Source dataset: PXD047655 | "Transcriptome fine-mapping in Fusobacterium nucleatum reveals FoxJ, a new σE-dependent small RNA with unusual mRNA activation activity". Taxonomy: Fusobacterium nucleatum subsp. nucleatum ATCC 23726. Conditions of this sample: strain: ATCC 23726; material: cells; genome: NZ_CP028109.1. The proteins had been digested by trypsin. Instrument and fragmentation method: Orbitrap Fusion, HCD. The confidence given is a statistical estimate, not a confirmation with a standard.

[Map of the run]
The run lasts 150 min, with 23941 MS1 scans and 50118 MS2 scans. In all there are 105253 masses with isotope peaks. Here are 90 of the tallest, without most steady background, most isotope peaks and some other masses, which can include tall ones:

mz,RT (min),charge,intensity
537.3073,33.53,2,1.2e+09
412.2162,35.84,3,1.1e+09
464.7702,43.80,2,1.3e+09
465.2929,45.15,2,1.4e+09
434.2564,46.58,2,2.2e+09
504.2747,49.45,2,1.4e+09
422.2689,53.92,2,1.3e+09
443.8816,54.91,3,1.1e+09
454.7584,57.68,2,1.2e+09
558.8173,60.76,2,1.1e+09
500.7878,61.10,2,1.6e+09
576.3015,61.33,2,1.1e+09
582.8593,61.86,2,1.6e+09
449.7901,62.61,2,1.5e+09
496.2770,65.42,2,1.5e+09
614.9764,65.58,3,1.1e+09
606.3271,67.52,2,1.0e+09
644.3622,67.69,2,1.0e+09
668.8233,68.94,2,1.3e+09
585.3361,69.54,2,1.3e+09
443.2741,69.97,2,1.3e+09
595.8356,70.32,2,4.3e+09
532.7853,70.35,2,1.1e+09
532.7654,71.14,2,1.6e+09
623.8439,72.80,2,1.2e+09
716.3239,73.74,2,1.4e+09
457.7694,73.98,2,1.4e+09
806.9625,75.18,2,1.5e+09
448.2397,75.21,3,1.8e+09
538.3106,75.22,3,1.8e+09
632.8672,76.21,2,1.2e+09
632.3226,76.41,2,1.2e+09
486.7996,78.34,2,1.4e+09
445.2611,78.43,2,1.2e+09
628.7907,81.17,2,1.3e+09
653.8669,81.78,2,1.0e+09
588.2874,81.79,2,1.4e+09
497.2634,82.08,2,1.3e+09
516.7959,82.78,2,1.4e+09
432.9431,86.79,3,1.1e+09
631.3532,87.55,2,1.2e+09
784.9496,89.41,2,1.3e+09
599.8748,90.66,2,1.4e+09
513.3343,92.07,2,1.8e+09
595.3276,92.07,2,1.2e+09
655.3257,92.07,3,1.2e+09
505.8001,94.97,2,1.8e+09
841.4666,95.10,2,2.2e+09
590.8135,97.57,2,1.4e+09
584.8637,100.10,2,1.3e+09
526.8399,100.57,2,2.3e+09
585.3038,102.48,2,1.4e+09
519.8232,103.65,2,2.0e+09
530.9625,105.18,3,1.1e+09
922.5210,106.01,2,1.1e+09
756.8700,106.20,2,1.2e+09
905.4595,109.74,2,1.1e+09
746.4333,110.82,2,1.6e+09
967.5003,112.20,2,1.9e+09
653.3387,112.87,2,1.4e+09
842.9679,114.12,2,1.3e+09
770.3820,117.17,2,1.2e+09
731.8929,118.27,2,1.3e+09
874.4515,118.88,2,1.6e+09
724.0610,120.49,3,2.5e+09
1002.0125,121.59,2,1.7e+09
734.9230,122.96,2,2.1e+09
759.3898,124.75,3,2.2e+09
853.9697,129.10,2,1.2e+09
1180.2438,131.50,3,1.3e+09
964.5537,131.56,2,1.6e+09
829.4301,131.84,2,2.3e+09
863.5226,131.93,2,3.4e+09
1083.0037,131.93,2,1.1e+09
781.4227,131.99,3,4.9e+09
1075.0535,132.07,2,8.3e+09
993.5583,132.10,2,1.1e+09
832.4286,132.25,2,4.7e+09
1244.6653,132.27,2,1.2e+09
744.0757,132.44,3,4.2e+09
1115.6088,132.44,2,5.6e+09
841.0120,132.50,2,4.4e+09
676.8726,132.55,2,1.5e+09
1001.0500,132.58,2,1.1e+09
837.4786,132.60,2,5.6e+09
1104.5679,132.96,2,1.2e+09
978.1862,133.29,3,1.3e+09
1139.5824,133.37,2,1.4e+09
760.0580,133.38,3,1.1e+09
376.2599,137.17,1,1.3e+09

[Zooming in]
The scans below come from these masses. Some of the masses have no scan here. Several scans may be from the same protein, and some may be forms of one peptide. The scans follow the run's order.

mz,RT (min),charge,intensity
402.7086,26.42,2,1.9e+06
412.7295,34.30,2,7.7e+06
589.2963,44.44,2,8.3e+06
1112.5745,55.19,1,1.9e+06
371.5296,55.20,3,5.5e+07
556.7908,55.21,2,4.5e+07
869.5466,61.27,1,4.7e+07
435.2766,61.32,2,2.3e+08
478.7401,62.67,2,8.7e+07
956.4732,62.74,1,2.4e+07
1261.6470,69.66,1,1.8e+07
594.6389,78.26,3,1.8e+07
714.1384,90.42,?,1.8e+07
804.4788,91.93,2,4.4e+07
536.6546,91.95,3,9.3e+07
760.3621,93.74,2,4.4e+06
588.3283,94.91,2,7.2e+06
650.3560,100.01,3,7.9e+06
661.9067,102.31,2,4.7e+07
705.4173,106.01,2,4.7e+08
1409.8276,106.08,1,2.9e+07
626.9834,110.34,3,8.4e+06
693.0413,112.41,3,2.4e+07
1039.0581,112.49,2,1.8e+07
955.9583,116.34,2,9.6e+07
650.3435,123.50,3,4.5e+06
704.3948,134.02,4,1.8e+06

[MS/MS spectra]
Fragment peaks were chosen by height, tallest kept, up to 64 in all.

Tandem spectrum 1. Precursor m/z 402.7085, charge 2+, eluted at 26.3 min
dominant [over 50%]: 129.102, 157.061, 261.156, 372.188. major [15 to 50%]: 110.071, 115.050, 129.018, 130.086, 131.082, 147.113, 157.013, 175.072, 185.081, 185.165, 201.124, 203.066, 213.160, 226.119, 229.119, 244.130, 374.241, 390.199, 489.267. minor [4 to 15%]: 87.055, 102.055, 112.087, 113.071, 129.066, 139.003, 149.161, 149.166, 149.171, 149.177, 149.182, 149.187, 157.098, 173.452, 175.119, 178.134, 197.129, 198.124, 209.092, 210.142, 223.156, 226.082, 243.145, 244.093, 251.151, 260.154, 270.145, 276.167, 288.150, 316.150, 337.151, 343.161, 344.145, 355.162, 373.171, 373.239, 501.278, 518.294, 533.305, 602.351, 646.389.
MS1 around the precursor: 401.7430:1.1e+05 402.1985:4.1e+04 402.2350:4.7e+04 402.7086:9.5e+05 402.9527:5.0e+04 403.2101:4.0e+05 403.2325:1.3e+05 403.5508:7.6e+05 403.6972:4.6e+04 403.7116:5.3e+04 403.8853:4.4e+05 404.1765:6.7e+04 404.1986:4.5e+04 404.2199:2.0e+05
Labelled peaks: 147.113 = y1; 261.156 = y2; 390.199 = y3; 489.267 = y4; 602.351 = y5; 203.066 = b2; 316.150 = b3; 129.102 = y1-H2O; 130.086 = y1-NH3; 243.145 = y2-H2O; 244.130 = y2-NH3; 372.188 = y3-H2O; 373.171 = y3-NH3; 175.072 = a2; 343.161 = internal VEN; 87.055 = immonium N; 102.055 = immonium E
Assignment: SDIVENK
Posterior probability: 99%
Close rivals: n/a
From: Sigma-54 interaction domain protein (atoC, D5RBS7)

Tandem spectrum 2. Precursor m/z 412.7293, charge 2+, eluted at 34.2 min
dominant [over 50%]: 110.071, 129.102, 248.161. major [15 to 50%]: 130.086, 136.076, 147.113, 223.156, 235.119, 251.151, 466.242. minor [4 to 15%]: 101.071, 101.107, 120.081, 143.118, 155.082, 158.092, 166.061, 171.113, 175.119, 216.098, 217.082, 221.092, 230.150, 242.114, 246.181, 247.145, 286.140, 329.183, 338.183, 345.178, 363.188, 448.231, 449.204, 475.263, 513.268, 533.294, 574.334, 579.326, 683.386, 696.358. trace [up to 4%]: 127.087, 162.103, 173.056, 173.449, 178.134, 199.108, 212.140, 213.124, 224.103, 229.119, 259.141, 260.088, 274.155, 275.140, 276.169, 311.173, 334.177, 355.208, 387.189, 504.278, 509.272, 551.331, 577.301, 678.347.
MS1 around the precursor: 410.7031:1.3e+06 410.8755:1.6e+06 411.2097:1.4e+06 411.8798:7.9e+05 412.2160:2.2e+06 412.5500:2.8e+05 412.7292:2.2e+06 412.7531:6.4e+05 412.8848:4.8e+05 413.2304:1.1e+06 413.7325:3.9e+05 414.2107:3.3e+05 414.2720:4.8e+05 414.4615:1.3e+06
Labelled peaks: 147.113 = y1; 248.161 = y2; 363.188 = y3; 533.294 = y5; 696.358 = y6; 577.301 = b5; 678.347 = b6; 129.102 = y1-H2O; 130.086 = y1-NH3; 230.150 = y2-H2O; 345.178 = y3-H2O; 274.155 = b2-H2O; 275.140 = b2-NH3; 101.107 = a1; 286.140 = internal GLD; 334.177 = internal YGL; 387.189 = internal GLDT; 449.204 = internal YGLD; 136.076 = immonium Y
Assignment: KYGLDTK
Posterior probability: 99%
Close rivals: n/a
From: Sigma-54 interaction domain protein (atoC, D5RBS7)

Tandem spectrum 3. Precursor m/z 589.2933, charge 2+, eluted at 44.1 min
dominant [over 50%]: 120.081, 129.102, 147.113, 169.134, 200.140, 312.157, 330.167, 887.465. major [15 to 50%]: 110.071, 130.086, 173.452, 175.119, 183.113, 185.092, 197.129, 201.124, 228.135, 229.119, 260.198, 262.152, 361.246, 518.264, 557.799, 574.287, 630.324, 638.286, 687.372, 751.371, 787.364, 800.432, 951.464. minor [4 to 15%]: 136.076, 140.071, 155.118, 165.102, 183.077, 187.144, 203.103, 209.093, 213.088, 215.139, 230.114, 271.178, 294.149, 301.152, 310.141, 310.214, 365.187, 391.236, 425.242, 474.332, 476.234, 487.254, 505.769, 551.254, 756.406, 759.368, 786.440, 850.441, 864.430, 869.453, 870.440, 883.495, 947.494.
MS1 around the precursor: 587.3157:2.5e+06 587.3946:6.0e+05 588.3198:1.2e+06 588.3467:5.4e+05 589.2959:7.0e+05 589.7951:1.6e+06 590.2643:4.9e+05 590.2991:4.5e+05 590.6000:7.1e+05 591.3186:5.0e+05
Labelled peaks: 147.113 = y1; 294.149 = y2; 365.187 = y3; 551.254 = y5; 638.286 = y6; 751.371 = y7; 850.441 = y8; 947.494 = y9; 129.102 = y1-H2O; 130.086 = y1-NH3; 487.254 = y5-CH4SO; 574.287 = y6-CH4SO; 687.372 = y7-CH4SO; 786.440 = y8-CH4SO; 883.495 = y9-CH4SO; 213.088 = b2-H2O; 310.141 = b3-H2O; 203.103 = a2
Assignment: ETPVISGEAM[Oxidation]K
Posterior probability: 99%
Close rivals: n/a
From: Sigma-54 interaction domain protein (atoC, D5RBS7)

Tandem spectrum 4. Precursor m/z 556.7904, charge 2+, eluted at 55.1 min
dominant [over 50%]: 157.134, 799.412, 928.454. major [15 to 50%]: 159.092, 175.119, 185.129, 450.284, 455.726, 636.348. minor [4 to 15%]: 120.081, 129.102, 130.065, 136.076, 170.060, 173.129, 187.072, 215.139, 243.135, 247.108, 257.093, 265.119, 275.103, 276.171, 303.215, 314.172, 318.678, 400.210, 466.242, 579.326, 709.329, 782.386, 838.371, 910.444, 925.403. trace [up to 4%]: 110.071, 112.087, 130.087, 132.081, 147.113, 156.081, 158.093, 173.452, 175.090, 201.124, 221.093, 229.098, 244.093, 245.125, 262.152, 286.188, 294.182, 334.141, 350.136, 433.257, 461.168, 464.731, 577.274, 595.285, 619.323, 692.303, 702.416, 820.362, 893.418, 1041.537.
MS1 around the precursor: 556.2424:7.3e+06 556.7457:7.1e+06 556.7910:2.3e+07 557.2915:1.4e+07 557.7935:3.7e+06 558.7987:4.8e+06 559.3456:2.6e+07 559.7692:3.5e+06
Labelled peaks: 175.119 = y1; 303.215 = y2; 450.284 = y3; 579.326 = y4; 636.348 = y5; 318.678 = y5 2+; 799.412 = y6; 400.210 = y6 2+; 928.454 = y7; 464.731 = y7 2+; 1041.537 = y8; 185.129 = b2; 314.172 = b3; 158.093 = y1-NH3; 286.188 = y2-NH3; 433.257 = y3-NH3; 619.323 = y5-NH3; 782.386 = y6-NH3; 910.444 = y7-H2O; 455.726 = y7-H2O 2+; 157.134 = a2; 187.072 = internal GE; 215.139 = internal IE-CO; 221.093 = internal YG; 243.135 = internal IE; 276.171 = internal FK; 334.141 = internal GEF; 350.136 = internal EYG; 112.087 = immonium R-NH3; 120.081 = immonium F; 136.076 = immonium Y
Assignment: AIEYGEFKR
Posterior probability: 99%
Close rivals: n/a
From: Sigma-54 interaction domain protein (atoC, D5RBS7)

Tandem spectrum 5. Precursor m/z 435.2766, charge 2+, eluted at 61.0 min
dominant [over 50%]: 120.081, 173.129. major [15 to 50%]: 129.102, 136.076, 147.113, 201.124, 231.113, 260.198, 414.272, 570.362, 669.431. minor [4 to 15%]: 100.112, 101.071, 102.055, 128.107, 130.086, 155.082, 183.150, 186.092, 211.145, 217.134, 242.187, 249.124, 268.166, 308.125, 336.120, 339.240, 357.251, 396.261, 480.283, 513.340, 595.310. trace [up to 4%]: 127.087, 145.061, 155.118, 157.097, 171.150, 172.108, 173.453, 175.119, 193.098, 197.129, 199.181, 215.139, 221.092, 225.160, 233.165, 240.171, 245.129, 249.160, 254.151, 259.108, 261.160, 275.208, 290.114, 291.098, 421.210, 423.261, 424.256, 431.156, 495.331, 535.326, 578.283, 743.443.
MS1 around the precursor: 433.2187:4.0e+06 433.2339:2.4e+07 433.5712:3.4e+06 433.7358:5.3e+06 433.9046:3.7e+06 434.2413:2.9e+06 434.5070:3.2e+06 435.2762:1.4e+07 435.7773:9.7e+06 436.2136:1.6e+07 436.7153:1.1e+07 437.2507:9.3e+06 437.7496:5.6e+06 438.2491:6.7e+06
Labelled peaks: 147.113 = y1; 260.198 = y2; 357.251 = y3; 414.272 = y4; 513.340 = y5; 570.362 = y6; 669.431 = y7; 201.124 = b2; 129.102 = y1-H2O; 130.086 = y1-NH3; 242.187 = y2-H2O; 339.240 = y3-H2O; 396.261 = y4-H2O; 173.129 = a2; 127.087 = internal GP-CO; 155.082 = internal GP; 157.097 = internal VG; 183.150 = internal PL-CO; 211.145 = internal PL; 254.151 = internal VGP; 268.166 = internal GPL
Assignment: TVVGVGPLK
Posterior probability: 99%
Close rivals: n/a
From: Sigma-54 interaction domain protein (atoC, D5RBS7)

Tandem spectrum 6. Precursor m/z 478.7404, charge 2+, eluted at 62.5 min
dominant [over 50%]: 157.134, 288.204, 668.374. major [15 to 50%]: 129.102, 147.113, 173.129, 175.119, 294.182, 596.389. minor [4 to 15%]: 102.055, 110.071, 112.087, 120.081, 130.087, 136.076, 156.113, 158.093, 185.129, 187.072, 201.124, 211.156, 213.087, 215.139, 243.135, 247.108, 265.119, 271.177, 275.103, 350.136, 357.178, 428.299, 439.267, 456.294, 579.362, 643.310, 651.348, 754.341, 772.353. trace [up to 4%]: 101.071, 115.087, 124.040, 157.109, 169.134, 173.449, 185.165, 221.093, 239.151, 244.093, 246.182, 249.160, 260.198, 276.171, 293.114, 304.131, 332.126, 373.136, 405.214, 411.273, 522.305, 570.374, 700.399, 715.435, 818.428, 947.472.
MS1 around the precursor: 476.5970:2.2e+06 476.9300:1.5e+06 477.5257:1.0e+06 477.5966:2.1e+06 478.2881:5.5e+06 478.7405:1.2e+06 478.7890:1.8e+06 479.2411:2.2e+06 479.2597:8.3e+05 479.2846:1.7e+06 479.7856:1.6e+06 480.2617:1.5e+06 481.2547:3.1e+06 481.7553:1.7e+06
Relative to scan 4, this peptide measures about 156.10 Da lighter. Recurring here: scan 4's b2. Moved by the same mass: that scan's y2 to 147.113 (y1 here), y3 to 294.182 (y2 here), y6 to 643.310 (y5 here), y7 to 772.353 (y6 here).
Labelled peaks: 147.113 = y1; 294.182 = y2; 643.310 = y5; 772.353 = y6; 185.129 = b2; 129.102 = y1-H2O; 130.087 = y1-NH3; 276.171 = y2-H2O; 405.214 = y3-H2O; 754.341 = y6-H2O; 157.134 = a2; 332.126 = internal EYG-H2O; 350.136 = internal EYG; 102.055 = immonium E; 120.081 = immonium F; 136.076 = immonium Y
Assignment: AIEYGEFK
Posterior probability: 98%
Close rivals: n/a
From: Sigma-54 interaction domain protein (atoC, D5RBS7)

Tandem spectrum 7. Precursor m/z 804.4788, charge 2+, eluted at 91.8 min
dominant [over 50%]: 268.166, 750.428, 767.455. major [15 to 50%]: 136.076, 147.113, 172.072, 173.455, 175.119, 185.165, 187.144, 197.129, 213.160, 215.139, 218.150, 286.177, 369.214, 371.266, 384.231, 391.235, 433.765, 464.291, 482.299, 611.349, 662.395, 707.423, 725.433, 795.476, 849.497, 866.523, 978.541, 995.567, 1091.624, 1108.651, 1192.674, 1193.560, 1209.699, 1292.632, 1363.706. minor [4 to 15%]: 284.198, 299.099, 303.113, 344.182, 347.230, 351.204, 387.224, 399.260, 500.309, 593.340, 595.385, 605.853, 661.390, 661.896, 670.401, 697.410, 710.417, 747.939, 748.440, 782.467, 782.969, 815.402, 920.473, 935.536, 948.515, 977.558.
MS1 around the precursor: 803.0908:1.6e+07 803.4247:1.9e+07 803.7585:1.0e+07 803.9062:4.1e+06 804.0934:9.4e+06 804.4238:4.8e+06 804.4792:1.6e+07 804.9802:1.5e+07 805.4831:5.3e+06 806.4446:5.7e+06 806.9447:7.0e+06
Labelled peaks: 175.119 = y1; 670.401 = y5; 767.455 = y6; 866.523 = y7; 433.765 = y7 2+; 995.567 = y8; 1108.651 = y9; 1209.699 = y10; 661.896 = y11 2+; 697.410 = y12 2+; 747.939 = y13 2+; 215.139 = b2; 286.177 = b3; 399.260 = b4; 500.309 = b5; 750.428 = y6-NH3; 849.497 = y7-NH3; 977.558 = y8-H2O; 978.541 = y8-NH3; 1091.624 = y9-NH3; 1192.674 = y10-NH3; 197.129 = b2-H2O; 268.166 = b3-H2O; 482.299 = b5-H2O; 595.385 = b6-H2O; 187.144 = a2; 371.266 = a4; 795.476 = p-H2O 2+; 344.182 = internal TIE; 387.224 = internal TALT; 593.340 = internal PPLRE; 662.395 = y11 2+ isotope; 748.440 = y13 2+ isotope
Assignment: LTALTIEVPPLRER
Posterior probability: 99%
Close rivals: n/a
From: Sigma-54 interaction domain protein (atoC, D5RBS7)

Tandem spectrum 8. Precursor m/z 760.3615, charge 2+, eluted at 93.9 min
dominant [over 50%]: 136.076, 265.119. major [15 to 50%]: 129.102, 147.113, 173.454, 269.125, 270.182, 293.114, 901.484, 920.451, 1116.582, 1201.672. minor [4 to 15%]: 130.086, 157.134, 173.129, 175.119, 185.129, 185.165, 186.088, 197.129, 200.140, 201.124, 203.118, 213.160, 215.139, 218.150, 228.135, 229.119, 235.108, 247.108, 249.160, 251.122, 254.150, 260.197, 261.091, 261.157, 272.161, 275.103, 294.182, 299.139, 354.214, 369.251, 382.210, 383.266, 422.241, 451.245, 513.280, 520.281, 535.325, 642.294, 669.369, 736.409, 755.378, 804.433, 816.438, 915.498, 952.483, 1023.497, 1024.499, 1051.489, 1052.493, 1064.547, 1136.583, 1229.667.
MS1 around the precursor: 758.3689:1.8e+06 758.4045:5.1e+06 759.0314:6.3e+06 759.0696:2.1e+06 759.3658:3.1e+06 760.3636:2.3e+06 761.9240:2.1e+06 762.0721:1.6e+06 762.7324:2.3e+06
Labelled peaks: 147.113 = y1; 260.197 = y2; 520.281 = y4; 804.433 = y7; 901.484 = y8; 451.245 = y8 2+; 1064.547 = y9; 293.114 = b2; 129.102 = y1-H2O; 130.086 = y1-NH3; 275.103 = b2-H2O; 265.119 = a2; 269.125 = internal PGN; 382.210 = internal PGNI; 642.294 = internal PGNIME; 136.076 = immonium Y
Assignment: EYYYPGNIMELK
Posterior probability: 99%
Close rivals: n/a
From: Sigma-54 interaction domain protein (atoC, D5RBS7)

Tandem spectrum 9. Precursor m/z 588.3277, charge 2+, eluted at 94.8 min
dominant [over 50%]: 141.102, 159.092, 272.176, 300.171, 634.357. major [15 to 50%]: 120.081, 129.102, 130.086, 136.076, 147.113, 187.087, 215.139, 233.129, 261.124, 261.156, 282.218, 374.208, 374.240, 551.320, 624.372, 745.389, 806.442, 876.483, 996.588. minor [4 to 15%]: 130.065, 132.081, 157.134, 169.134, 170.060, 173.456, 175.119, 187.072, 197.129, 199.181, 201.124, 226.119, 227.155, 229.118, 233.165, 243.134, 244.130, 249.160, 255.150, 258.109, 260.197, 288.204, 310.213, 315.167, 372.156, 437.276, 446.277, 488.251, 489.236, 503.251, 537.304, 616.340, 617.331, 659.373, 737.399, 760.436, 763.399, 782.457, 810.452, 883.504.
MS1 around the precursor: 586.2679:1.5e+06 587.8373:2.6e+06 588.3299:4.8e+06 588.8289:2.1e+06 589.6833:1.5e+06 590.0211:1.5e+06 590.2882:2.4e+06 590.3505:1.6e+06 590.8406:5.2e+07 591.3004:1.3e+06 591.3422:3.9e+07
Labelled peaks: 147.113 = y1; 261.156 = y2; 374.240 = y3; 537.304 = y4; 634.357 = y5; 763.399 = y6; 876.483 = y7; 300.171 = b2; 129.102 = y1-H2O; 130.086 = y1-NH3; 244.130 = y2-NH3; 617.331 = y5-NH3; 745.389 = y6-H2O; 272.176 = a2; 215.139 = internal IE-CO; 233.129 = internal PY-CO; 243.134 = internal IE; 261.124 = internal PY; 374.208 = internal PYL; 488.251 = internal PYLN; 503.251 = internal IEPY; 136.076 = immonium Y; 159.092 = immonium W
Assignment: LWIEPYLNK
Posterior probability: 99%
Close rivals: n/a
From: Uncharacterized protein (HMPREF0397_0827, D5RC92)

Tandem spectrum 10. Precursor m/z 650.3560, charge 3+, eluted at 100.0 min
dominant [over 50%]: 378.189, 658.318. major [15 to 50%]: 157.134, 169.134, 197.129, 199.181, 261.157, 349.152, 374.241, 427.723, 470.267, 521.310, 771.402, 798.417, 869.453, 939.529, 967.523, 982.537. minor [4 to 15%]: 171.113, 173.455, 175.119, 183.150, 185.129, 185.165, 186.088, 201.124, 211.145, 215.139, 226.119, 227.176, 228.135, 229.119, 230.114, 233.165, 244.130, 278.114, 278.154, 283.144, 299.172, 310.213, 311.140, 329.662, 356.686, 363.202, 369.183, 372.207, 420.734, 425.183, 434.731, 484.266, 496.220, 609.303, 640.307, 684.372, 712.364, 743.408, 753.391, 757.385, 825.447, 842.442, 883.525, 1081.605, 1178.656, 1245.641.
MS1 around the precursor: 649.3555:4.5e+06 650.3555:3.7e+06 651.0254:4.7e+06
Labelled peaks: 261.157 = y2; 374.241 = y3; 521.310 = y4; 684.372 = y5; 798.417 = y6; 869.453 = y7; 982.537 = y8; 1081.605 = y9; 1178.656 = y10; 658.318 = b5; 329.662 = b5 2+; 771.402 = b6; 434.731 = b7 2+; 967.523 = b8; 484.266 = b8 2+; 244.130 = y2-NH3; 640.307 = b5-H2O; 753.391 = b6-H2O; 743.408 = a6; 939.529 = a8; 157.134 = internal LA-CO; 169.134 = internal PV-CO; 183.150 = internal IP-CO; 185.129 = internal LA; 186.088 = internal AN; 197.129 = internal PV; 201.124 = internal DI-CO; 211.145 = internal IP; 228.135 = internal LN; 229.119 = internal DI; 278.114 = internal NY; 283.144 = internal YF-CO; 299.172 = internal LAN; 310.213 = internal IPV; 311.140 = internal YF; 349.152 = internal ANY; 425.183 = internal NYF; 496.220 = internal ANYF
Assignment: ERKEDIPVLANYFLNK
Posterior probability: 99%
Close rivals: n/a
From: Sigma-54 interaction domain protein (atoC, D5RBS7)

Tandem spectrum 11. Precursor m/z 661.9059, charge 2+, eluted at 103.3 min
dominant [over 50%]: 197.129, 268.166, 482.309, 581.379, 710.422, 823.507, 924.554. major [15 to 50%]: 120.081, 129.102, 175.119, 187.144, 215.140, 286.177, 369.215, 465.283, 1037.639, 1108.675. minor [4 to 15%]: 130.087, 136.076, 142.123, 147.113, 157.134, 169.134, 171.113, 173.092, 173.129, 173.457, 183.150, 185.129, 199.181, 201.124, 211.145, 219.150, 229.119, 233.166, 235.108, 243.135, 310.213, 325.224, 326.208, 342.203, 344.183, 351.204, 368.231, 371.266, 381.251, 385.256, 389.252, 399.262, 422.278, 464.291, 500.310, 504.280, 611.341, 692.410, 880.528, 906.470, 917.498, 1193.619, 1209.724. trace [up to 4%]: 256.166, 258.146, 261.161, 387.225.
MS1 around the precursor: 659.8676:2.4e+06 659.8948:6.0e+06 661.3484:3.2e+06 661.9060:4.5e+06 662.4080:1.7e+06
Compared with scan 7, the neutral mass is about 285.15 Da lighter. Recurring here: that scan's b2, b3, b4, b5 and y1. Shifted by that mass: scan 7's y5 to 385.256 (y3 here), y6 to 482.309 (y4 here), y7 to 581.379 (y5 here), y8 to 710.422 (y6 here), y9 to 823.507 (y7 here).
Labelled peaks: 175.119 = y1; 385.256 = y3; 482.309 = y4; 581.379 = y5; 710.422 = y6; 823.507 = y7; 924.554 = y8; 1037.639 = y9; 1108.675 = y10; 1209.724 = y11; 215.140 = b2; 286.177 = b3; 399.262 = b4; 500.310 = b5; 368.231 = y3-NH3; 465.283 = y4-NH3; 692.410 = y6-H2O; 197.129 = b2-H2O; 268.166 = b3-H2O; 381.251 = b4-H2O; 187.144 = a2; 371.266 = a4; 157.134 = internal AL-CO; 173.092 = internal TA; 183.150 = internal PL-CO; 185.129 = internal AL; 201.124 = internal EV-CO; 211.145 = internal PL; 229.119 = internal EV; 243.135 = internal IE; 342.203 = internal IEV; 344.183 = internal TIE; 387.225 = internal TALT
Assignment: LTALTIEVPPLR
Posterior probability: 99%
Close rivals: n/a
From: Sigma-54 interaction domain protein (atoC, D5RBS7)

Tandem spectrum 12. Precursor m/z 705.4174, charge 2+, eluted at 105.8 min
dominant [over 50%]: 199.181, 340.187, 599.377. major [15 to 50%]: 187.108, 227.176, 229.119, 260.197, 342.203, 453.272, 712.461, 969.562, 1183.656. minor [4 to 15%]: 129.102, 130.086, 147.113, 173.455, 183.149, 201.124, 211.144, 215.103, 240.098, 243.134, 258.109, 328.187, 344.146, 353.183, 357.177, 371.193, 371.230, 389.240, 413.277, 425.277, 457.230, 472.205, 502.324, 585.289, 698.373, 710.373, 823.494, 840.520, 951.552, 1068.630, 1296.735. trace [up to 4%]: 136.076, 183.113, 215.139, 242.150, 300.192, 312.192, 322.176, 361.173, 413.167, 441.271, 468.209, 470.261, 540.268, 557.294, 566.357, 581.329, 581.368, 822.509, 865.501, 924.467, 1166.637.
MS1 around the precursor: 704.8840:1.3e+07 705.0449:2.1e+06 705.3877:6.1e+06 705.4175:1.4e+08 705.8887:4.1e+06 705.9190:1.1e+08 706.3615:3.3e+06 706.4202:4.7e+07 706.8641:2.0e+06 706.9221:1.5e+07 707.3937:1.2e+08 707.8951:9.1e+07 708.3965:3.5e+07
Labelled peaks: 147.113 = y1; 260.197 = y2; 389.240 = y3; 502.324 = y4; 599.377 = y5; 712.461 = y6; 840.520 = y7; 969.562 = y8; 1068.630 = y9; 1183.656 = y10; 1296.735 = y11; 227.176 = b2; 342.203 = b3; 441.271 = b4; 698.373 = b6; 129.102 = y1-H2O; 130.086 = y1-NH3; 371.230 = y3-H2O; 581.368 = y5-H2O; 822.509 = y7-H2O; 823.494 = y7-NH3; 951.552 = y8-H2O; 1166.637 = y10-NH3; 199.181 = a2; 413.277 = a4; 183.149 = internal LP-CO; 187.108 = internal DV-CO; 201.124 = internal LD-CO; 211.144 = internal LP; 215.103 = internal DV; 215.139 = internal LE-CO; 229.119 = internal LD; 240.098 = internal EQ-H2O; 242.150 = internal QL; 243.134 = internal LE; 258.109 = internal EQ; 322.176 = internal PLE-H2O; 328.187 = internal LDV; 340.187 = internal PLE; 344.146 = internal DVE; 353.183 = internal EQL-H2O; 357.177 = internal VEQ; 371.193 = internal EQL; 453.272 = internal LPLE; 457.230 = internal LDVE; 470.261 = internal VEQL; 472.205 = internal DVEQ
Assignment: ILDVEQLPLEIK
Posterior probability: 99%
Close rivals: n/a
From: Sigma-54 interaction domain protein (atoC, D5RBS7)

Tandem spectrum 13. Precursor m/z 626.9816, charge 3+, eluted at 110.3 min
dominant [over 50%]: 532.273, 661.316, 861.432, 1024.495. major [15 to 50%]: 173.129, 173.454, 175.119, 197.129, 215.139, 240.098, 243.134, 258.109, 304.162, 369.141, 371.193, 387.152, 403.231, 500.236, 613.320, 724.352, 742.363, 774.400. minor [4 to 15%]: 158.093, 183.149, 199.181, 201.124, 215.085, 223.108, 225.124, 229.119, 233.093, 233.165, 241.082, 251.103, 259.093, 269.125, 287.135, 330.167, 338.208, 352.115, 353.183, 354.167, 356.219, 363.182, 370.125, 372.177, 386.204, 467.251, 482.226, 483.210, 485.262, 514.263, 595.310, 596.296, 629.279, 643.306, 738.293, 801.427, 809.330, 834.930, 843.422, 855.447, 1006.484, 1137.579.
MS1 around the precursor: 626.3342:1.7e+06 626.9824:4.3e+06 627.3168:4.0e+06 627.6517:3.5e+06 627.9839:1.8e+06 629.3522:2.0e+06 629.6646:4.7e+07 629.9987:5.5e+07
Labelled peaks: 175.119 = y1; 304.162 = y2; 403.231 = y3; 532.273 = y4; 661.316 = y5; 774.400 = y6; 861.432 = y7; 1024.495 = y8; 1137.579 = y9; 243.134 = b2; 356.219 = b3; 485.262 = b4; 613.320 = b5; 742.363 = b6; 855.447 = b7; 158.093 = y1-NH3; 287.135 = y2-NH3; 386.204 = y3-NH3; 514.263 = y4-H2O; 643.306 = y5-H2O; 843.422 = y7-H2O; 1006.484 = y8-H2O; 225.124 = b2-H2O; 338.208 = b3-H2O; 467.251 = b4-H2O; 595.310 = b5-H2O; 596.296 = b5-NH3; 724.352 = b6-H2O; 215.139 = a2; 173.129 = internal SL-CO; 201.124 = internal SL; 223.108 = internal YS-CO; 229.119 = internal EV; 233.093 = internal YS-H2O; 240.098 = internal EQ-H2O; 241.082 = internal EE-H2O; 251.103 = internal YS; 258.109 = internal EQ; 259.093 = internal EE; 330.167 = internal SLE; 353.183 = internal LEQ-H2O; 354.167 = internal LEE-H2O; 369.141 = internal EQE-H2O; 371.193 = internal LEQ; 372.177 = internal LEE; 387.152 = internal EQE; 500.236 = internal LEQE
Assignment: EILEQEIYSLEEVER
Posterior probability: 99%
Close rivals: n/a
From: Sigma-54 interaction domain protein (atoC, D5RBS7)

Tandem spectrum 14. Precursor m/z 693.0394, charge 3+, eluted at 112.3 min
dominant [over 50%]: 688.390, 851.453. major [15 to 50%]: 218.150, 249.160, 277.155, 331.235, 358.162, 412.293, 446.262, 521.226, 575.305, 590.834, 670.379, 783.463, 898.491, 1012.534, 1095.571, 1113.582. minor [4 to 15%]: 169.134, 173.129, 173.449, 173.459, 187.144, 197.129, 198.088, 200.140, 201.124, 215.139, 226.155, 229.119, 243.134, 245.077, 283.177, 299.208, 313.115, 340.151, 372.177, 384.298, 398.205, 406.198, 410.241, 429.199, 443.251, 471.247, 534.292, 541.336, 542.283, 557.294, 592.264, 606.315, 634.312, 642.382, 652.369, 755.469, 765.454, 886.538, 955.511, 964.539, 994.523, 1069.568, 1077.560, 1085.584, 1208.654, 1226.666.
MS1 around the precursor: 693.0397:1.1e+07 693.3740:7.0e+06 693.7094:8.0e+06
Labelled peaks: 218.150 = y2; 331.235 = y3; 446.262 = y4; 575.305 = y5; 688.390 = y6; 851.453 = y7; 964.539 = y8; 299.208 = b3; 412.293 = b4; 541.336 = b5; 670.379 = b6; 783.463 = b7; 898.491 = b8; 955.511 = b9; 1012.534 = b10; 1113.582 = b11; 557.294 = b11 2+; 1226.666 = b12; 200.140 = y2-H2O; 201.124 = y2-NH3; 652.369 = b6-H2O; 765.454 = b7-H2O; 994.523 = b10-H2O; 1095.571 = b11-H2O; 1208.654 = b12-H2O; 384.298 = a4; 642.382 = a6; 755.469 = a7; 1085.584 = a11; 187.144 = internal TI-CO; 197.129 = internal TI-H2O; 215.139 = internal TI; 229.119 = internal ID; 243.134 = internal LE; 245.077 = internal ED; 249.160 = internal IY-CO; 277.155 = internal IY; 340.151 = internal EID-H2O; 358.162 = internal EID; 372.177 = internal LEE; 406.198 = internal YIE; 429.199 = internal EDIA; 471.247 = internal IEDI; 521.226 = internal YIED
Assignment: KGLLEEIDGGTIYIEDIAK
Posterior probability: 99%
Close rivals: n/a
From: Sigma-54 interaction domain protein (atoC, D5RBS7)

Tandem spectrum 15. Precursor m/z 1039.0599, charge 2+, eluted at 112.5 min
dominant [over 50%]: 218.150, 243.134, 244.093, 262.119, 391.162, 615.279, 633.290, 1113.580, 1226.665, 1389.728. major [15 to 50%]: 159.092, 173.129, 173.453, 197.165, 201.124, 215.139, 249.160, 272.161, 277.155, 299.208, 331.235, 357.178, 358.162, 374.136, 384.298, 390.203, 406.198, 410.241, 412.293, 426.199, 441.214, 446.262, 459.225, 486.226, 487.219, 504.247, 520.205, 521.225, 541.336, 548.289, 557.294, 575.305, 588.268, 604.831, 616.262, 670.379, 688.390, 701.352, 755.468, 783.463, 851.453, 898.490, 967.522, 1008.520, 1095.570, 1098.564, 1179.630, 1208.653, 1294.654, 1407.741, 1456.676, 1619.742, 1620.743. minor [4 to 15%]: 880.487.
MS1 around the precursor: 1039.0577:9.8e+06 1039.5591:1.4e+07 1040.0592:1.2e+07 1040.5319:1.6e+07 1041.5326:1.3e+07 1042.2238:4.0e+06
The same neutral mass as scan 14, in a different charge state and at about the same time. Recurring here: scan 14's b11 2+, b12, y2, y3, y4, y5, y6 and y7.
Labelled peaks: 218.150 = y2; 331.235 = y3; 446.262 = y4; 575.305 = y5; 688.390 = y6; 851.453 = y7; 1179.630 = y11; 1294.654 = y12; 1407.741 = y13; 299.208 = b3; 412.293 = b4; 541.336 = b5; 670.379 = b6; 783.463 = b7; 898.490 = b8; 1113.580 = b11; 557.294 = b11 2+; 1226.665 = b12; 1389.728 = b13; 201.124 = y2-NH3; 880.487 = b8-H2O; 1095.570 = b11-H2O; 548.289 = b11-H2O 2+; 1208.653 = b12-H2O; 604.831 = b12-H2O 2+; 384.298 = a4; 755.468 = a7; 215.139 = internal TI; 243.134 = internal LE; 249.160 = internal IY-CO; 272.161 = internal GTI; 277.155 = internal IY; 358.162 = internal EID; 406.198 = internal YIE; 521.225 = internal YIED
Assignment: KGLLEEIDGGTIYIEDIAK
Posterior probability: 99%
Close rivals: n/a
From: Sigma-54 interaction domain protein (atoC, D5RBS7)

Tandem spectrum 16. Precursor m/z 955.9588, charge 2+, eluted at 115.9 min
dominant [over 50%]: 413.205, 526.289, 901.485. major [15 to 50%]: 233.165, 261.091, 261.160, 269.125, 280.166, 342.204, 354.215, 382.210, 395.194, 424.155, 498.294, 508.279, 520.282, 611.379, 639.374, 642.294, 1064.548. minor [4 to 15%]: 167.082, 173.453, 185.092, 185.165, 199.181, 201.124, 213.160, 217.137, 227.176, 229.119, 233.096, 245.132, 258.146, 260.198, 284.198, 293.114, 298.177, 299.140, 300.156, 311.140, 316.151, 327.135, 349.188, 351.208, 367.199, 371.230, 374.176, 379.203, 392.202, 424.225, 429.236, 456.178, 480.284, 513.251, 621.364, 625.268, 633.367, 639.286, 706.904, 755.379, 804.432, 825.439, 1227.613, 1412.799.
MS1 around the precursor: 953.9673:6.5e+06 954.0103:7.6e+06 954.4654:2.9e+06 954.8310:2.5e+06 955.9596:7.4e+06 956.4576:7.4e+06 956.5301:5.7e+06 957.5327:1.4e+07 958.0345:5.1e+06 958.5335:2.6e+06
Compared with scan 8, the neutral mass is about 391.19 Da heavier. Shared peaks include scan 8's y2, y4, y7, y8 and y9.
Labelled peaks: 260.198 = y2; 520.282 = y4; 633.367 = y5; 804.432 = y7; 901.485 = y8; 1064.548 = y9; 1227.613 = y10; 261.160 = b2; 392.202 = b3; 371.230 = y3-H2O; 233.165 = a2; 269.125 = internal PGN; 374.176 = internal LME; 382.210 = internal PGNI; 424.155 = internal MEY; 456.178 = internal EYY; 513.251 = internal PGNIM; 642.294 = internal PGNIME
Assignment: FLMEYYYPGNIMELK
Posterior probability: 99%
Close rivals: n/a
From: Sigma-54 interaction domain protein (atoC, D5RBS7)

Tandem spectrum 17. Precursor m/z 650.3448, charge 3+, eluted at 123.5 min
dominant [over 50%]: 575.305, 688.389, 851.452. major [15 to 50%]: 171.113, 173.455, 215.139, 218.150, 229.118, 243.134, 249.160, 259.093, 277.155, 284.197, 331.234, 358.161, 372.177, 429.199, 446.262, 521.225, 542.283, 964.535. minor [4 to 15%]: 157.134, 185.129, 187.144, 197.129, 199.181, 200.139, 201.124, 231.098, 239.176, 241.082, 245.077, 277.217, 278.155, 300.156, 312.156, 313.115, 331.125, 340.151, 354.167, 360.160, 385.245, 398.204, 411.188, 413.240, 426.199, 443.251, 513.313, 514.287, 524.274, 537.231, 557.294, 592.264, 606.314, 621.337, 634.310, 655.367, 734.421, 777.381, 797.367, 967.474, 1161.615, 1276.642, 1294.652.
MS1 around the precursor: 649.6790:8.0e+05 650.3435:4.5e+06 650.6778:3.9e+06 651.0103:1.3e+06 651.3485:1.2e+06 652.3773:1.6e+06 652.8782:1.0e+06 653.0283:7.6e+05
Compared with scan 14, the neutral mass is about 128.08 Da lighter. The peaks in common include scan 14's y2, y3, y4, y5, y6, y7 and y8. Moved by the same mass: scan 14's b6 to 542.283 (b5 here), b7 to 655.367 (b6 here).
Labelled peaks: 218.150 = y2; 331.234 = y3; 446.262 = y4; 575.305 = y5; 688.389 = y6; 851.452 = y7; 964.535 = y8; 1294.652 = y12; 171.113 = b2; 284.197 = b3; 413.240 = b4; 542.283 = b5; 655.367 = b6; 200.139 = y2-H2O; 201.124 = y2-NH3; 557.294 = y5-H2O; 1161.615 = y11-H2O; 1276.642 = y12-H2O; 524.274 = b5-H2O; 967.474 = b10-H2O; 385.245 = a4; 514.287 = a5; 157.134 = internal IA-CO; 185.129 = internal IA; 187.144 = internal TI-CO; 197.129 = internal TI-H2O; 215.139 = internal TI; 229.118 = internal ID; 231.098 = internal EE-CO; 241.082 = internal EE-H2O; 243.134 = internal LE; 245.077 = internal ED; 249.160 = internal IY-CO; 259.093 = internal EE; 277.155 = internal IY; 300.156 = internal DIA; 331.125 = internal DGGT; 340.151 = internal EID-H2O; 354.167 = internal LEE-H2O; 358.161 = internal EID; 372.177 = internal LEE; 429.199 = internal EDIA; 521.225 = internal YIED
Assignment: GLLEEIDGGTIYIEDIAK
Posterior probability: 99%
Close rivals: n/a
From: Sigma-54 interaction domain protein (atoC, D5RBS7)

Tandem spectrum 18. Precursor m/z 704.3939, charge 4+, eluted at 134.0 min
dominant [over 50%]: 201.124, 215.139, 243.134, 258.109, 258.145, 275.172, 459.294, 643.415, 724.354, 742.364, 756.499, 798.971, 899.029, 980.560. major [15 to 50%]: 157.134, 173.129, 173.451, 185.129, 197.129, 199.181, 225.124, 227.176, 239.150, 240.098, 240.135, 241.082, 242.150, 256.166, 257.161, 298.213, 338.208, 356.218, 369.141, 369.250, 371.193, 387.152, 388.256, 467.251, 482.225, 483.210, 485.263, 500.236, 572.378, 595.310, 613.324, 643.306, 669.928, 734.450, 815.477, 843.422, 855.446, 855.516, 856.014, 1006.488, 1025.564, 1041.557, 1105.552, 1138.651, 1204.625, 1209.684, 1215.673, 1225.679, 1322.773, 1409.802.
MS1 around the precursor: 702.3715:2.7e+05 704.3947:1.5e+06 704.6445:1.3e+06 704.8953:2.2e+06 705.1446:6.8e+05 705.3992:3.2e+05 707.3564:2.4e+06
Compared with scan 13, the neutral mass is about 935.62 Da heavier. Shared peaks include that scan's b2, b3, b4, b5, b6 and b7.
Labelled peaks: 275.172 = y2; 388.256 = y3; 459.294 = y4; 572.378 = y5; 643.415 = y6; 756.499 = y7; 669.928 = y12 2+; 734.450 = y13 2+; 798.971 = y14 2+; 855.516 = y15 2+; 899.029 = y16 2+; 980.560 = y17 2+; 243.134 = b2; 356.218 = b3; 485.263 = b4; 613.324 = b5; 742.364 = b6; 855.446 = b7; 1105.552 = b9; 257.161 = y2-H2O; 258.145 = y2-NH3; 225.124 = b2-H2O; 338.208 = b3-H2O; 467.251 = b4-H2O; 595.310 = b5-H2O; 724.354 = b6-H2O; 215.139 = a2; 157.134 = internal IA-CO; 173.129 = internal SL-CO; 185.129 = internal IA; 199.181 = internal IL-CO; 201.124 = internal SL; 227.176 = internal IL; 240.098 = internal EQ-H2O; 242.150 = internal LQ; 256.166 = internal AIA; 258.109 = internal EQ; 298.213 = internal IAI; 369.141 = internal EQE-H2O; 369.250 = internal IAIA; 371.193 = internal LEQ; 387.152 = internal EQE; 500.236 = internal LEQE; 856.014 = y15 2+ isotope
Assignment: EILEQEIYSLEEVERVVIAIALQK
Posterior probability: 99%
Close rivals: n/a
From: Sigma-54 interaction domain protein (atoC, D5RBS7)

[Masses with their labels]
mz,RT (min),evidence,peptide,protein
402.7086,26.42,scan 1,SDIVENK,atoC
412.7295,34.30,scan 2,KYGLDTK,atoC
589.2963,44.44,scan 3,ETPVISGEAM[Oxidation]K,atoC
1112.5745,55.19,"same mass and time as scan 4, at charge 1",AIEYGEFKR,atoC
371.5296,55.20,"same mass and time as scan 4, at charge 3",AIEYGEFKR,atoC
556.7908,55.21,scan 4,AIEYGEFKR,atoC
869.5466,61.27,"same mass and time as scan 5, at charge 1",TVVGVGPLK,atoC
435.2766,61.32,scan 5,TVVGVGPLK,atoC
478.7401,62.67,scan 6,AIEYGEFK,atoC
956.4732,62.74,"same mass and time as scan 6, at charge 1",AIEYGEFK,atoC
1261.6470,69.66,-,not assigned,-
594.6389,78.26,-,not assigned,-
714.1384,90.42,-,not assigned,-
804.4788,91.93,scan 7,LTALTIEVPPLRER,atoC
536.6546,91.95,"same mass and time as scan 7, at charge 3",LTALTIEVPPLRER,atoC
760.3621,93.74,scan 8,EYYYPGNIMELK,atoC
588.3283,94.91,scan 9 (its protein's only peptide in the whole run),LWIEPYLNK,Uncharacterized protein (D5RC92) (rests on one peptide)
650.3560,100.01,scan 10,ERKEDIPVLANYFLNK,atoC
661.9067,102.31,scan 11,LTALTIEVPPLR,atoC
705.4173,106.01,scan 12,ILDVEQLPLEIK,atoC
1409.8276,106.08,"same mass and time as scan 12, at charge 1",ILDVEQLPLEIK,atoC
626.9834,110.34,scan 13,EILEQEIYSLEEVER,atoC
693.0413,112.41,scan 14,KGLLEEIDGGTIYIEDIAK,atoC
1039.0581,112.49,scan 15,KGLLEEIDGGTIYIEDIAK,atoC
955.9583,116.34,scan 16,FLMEYYYPGNIMELK,atoC
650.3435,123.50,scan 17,GLLEEIDGGTIYIEDIAK,atoC
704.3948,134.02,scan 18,EILEQEIYSLEEVERVVIAIALQK,atoC

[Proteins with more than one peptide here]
- Scans 1, 2, 3, 4, 5, 6, 7, 8, 10, 11, 12, 13, 14, 15, 16, 17 and 18: 16 peptides of Sigma-54 interaction domain protein (atoC, D5RBS7). These scans cover residues 227-245, 257-265, 303-330, 338-363, 377-388, 391-430 and 455-461 of its 461 residues.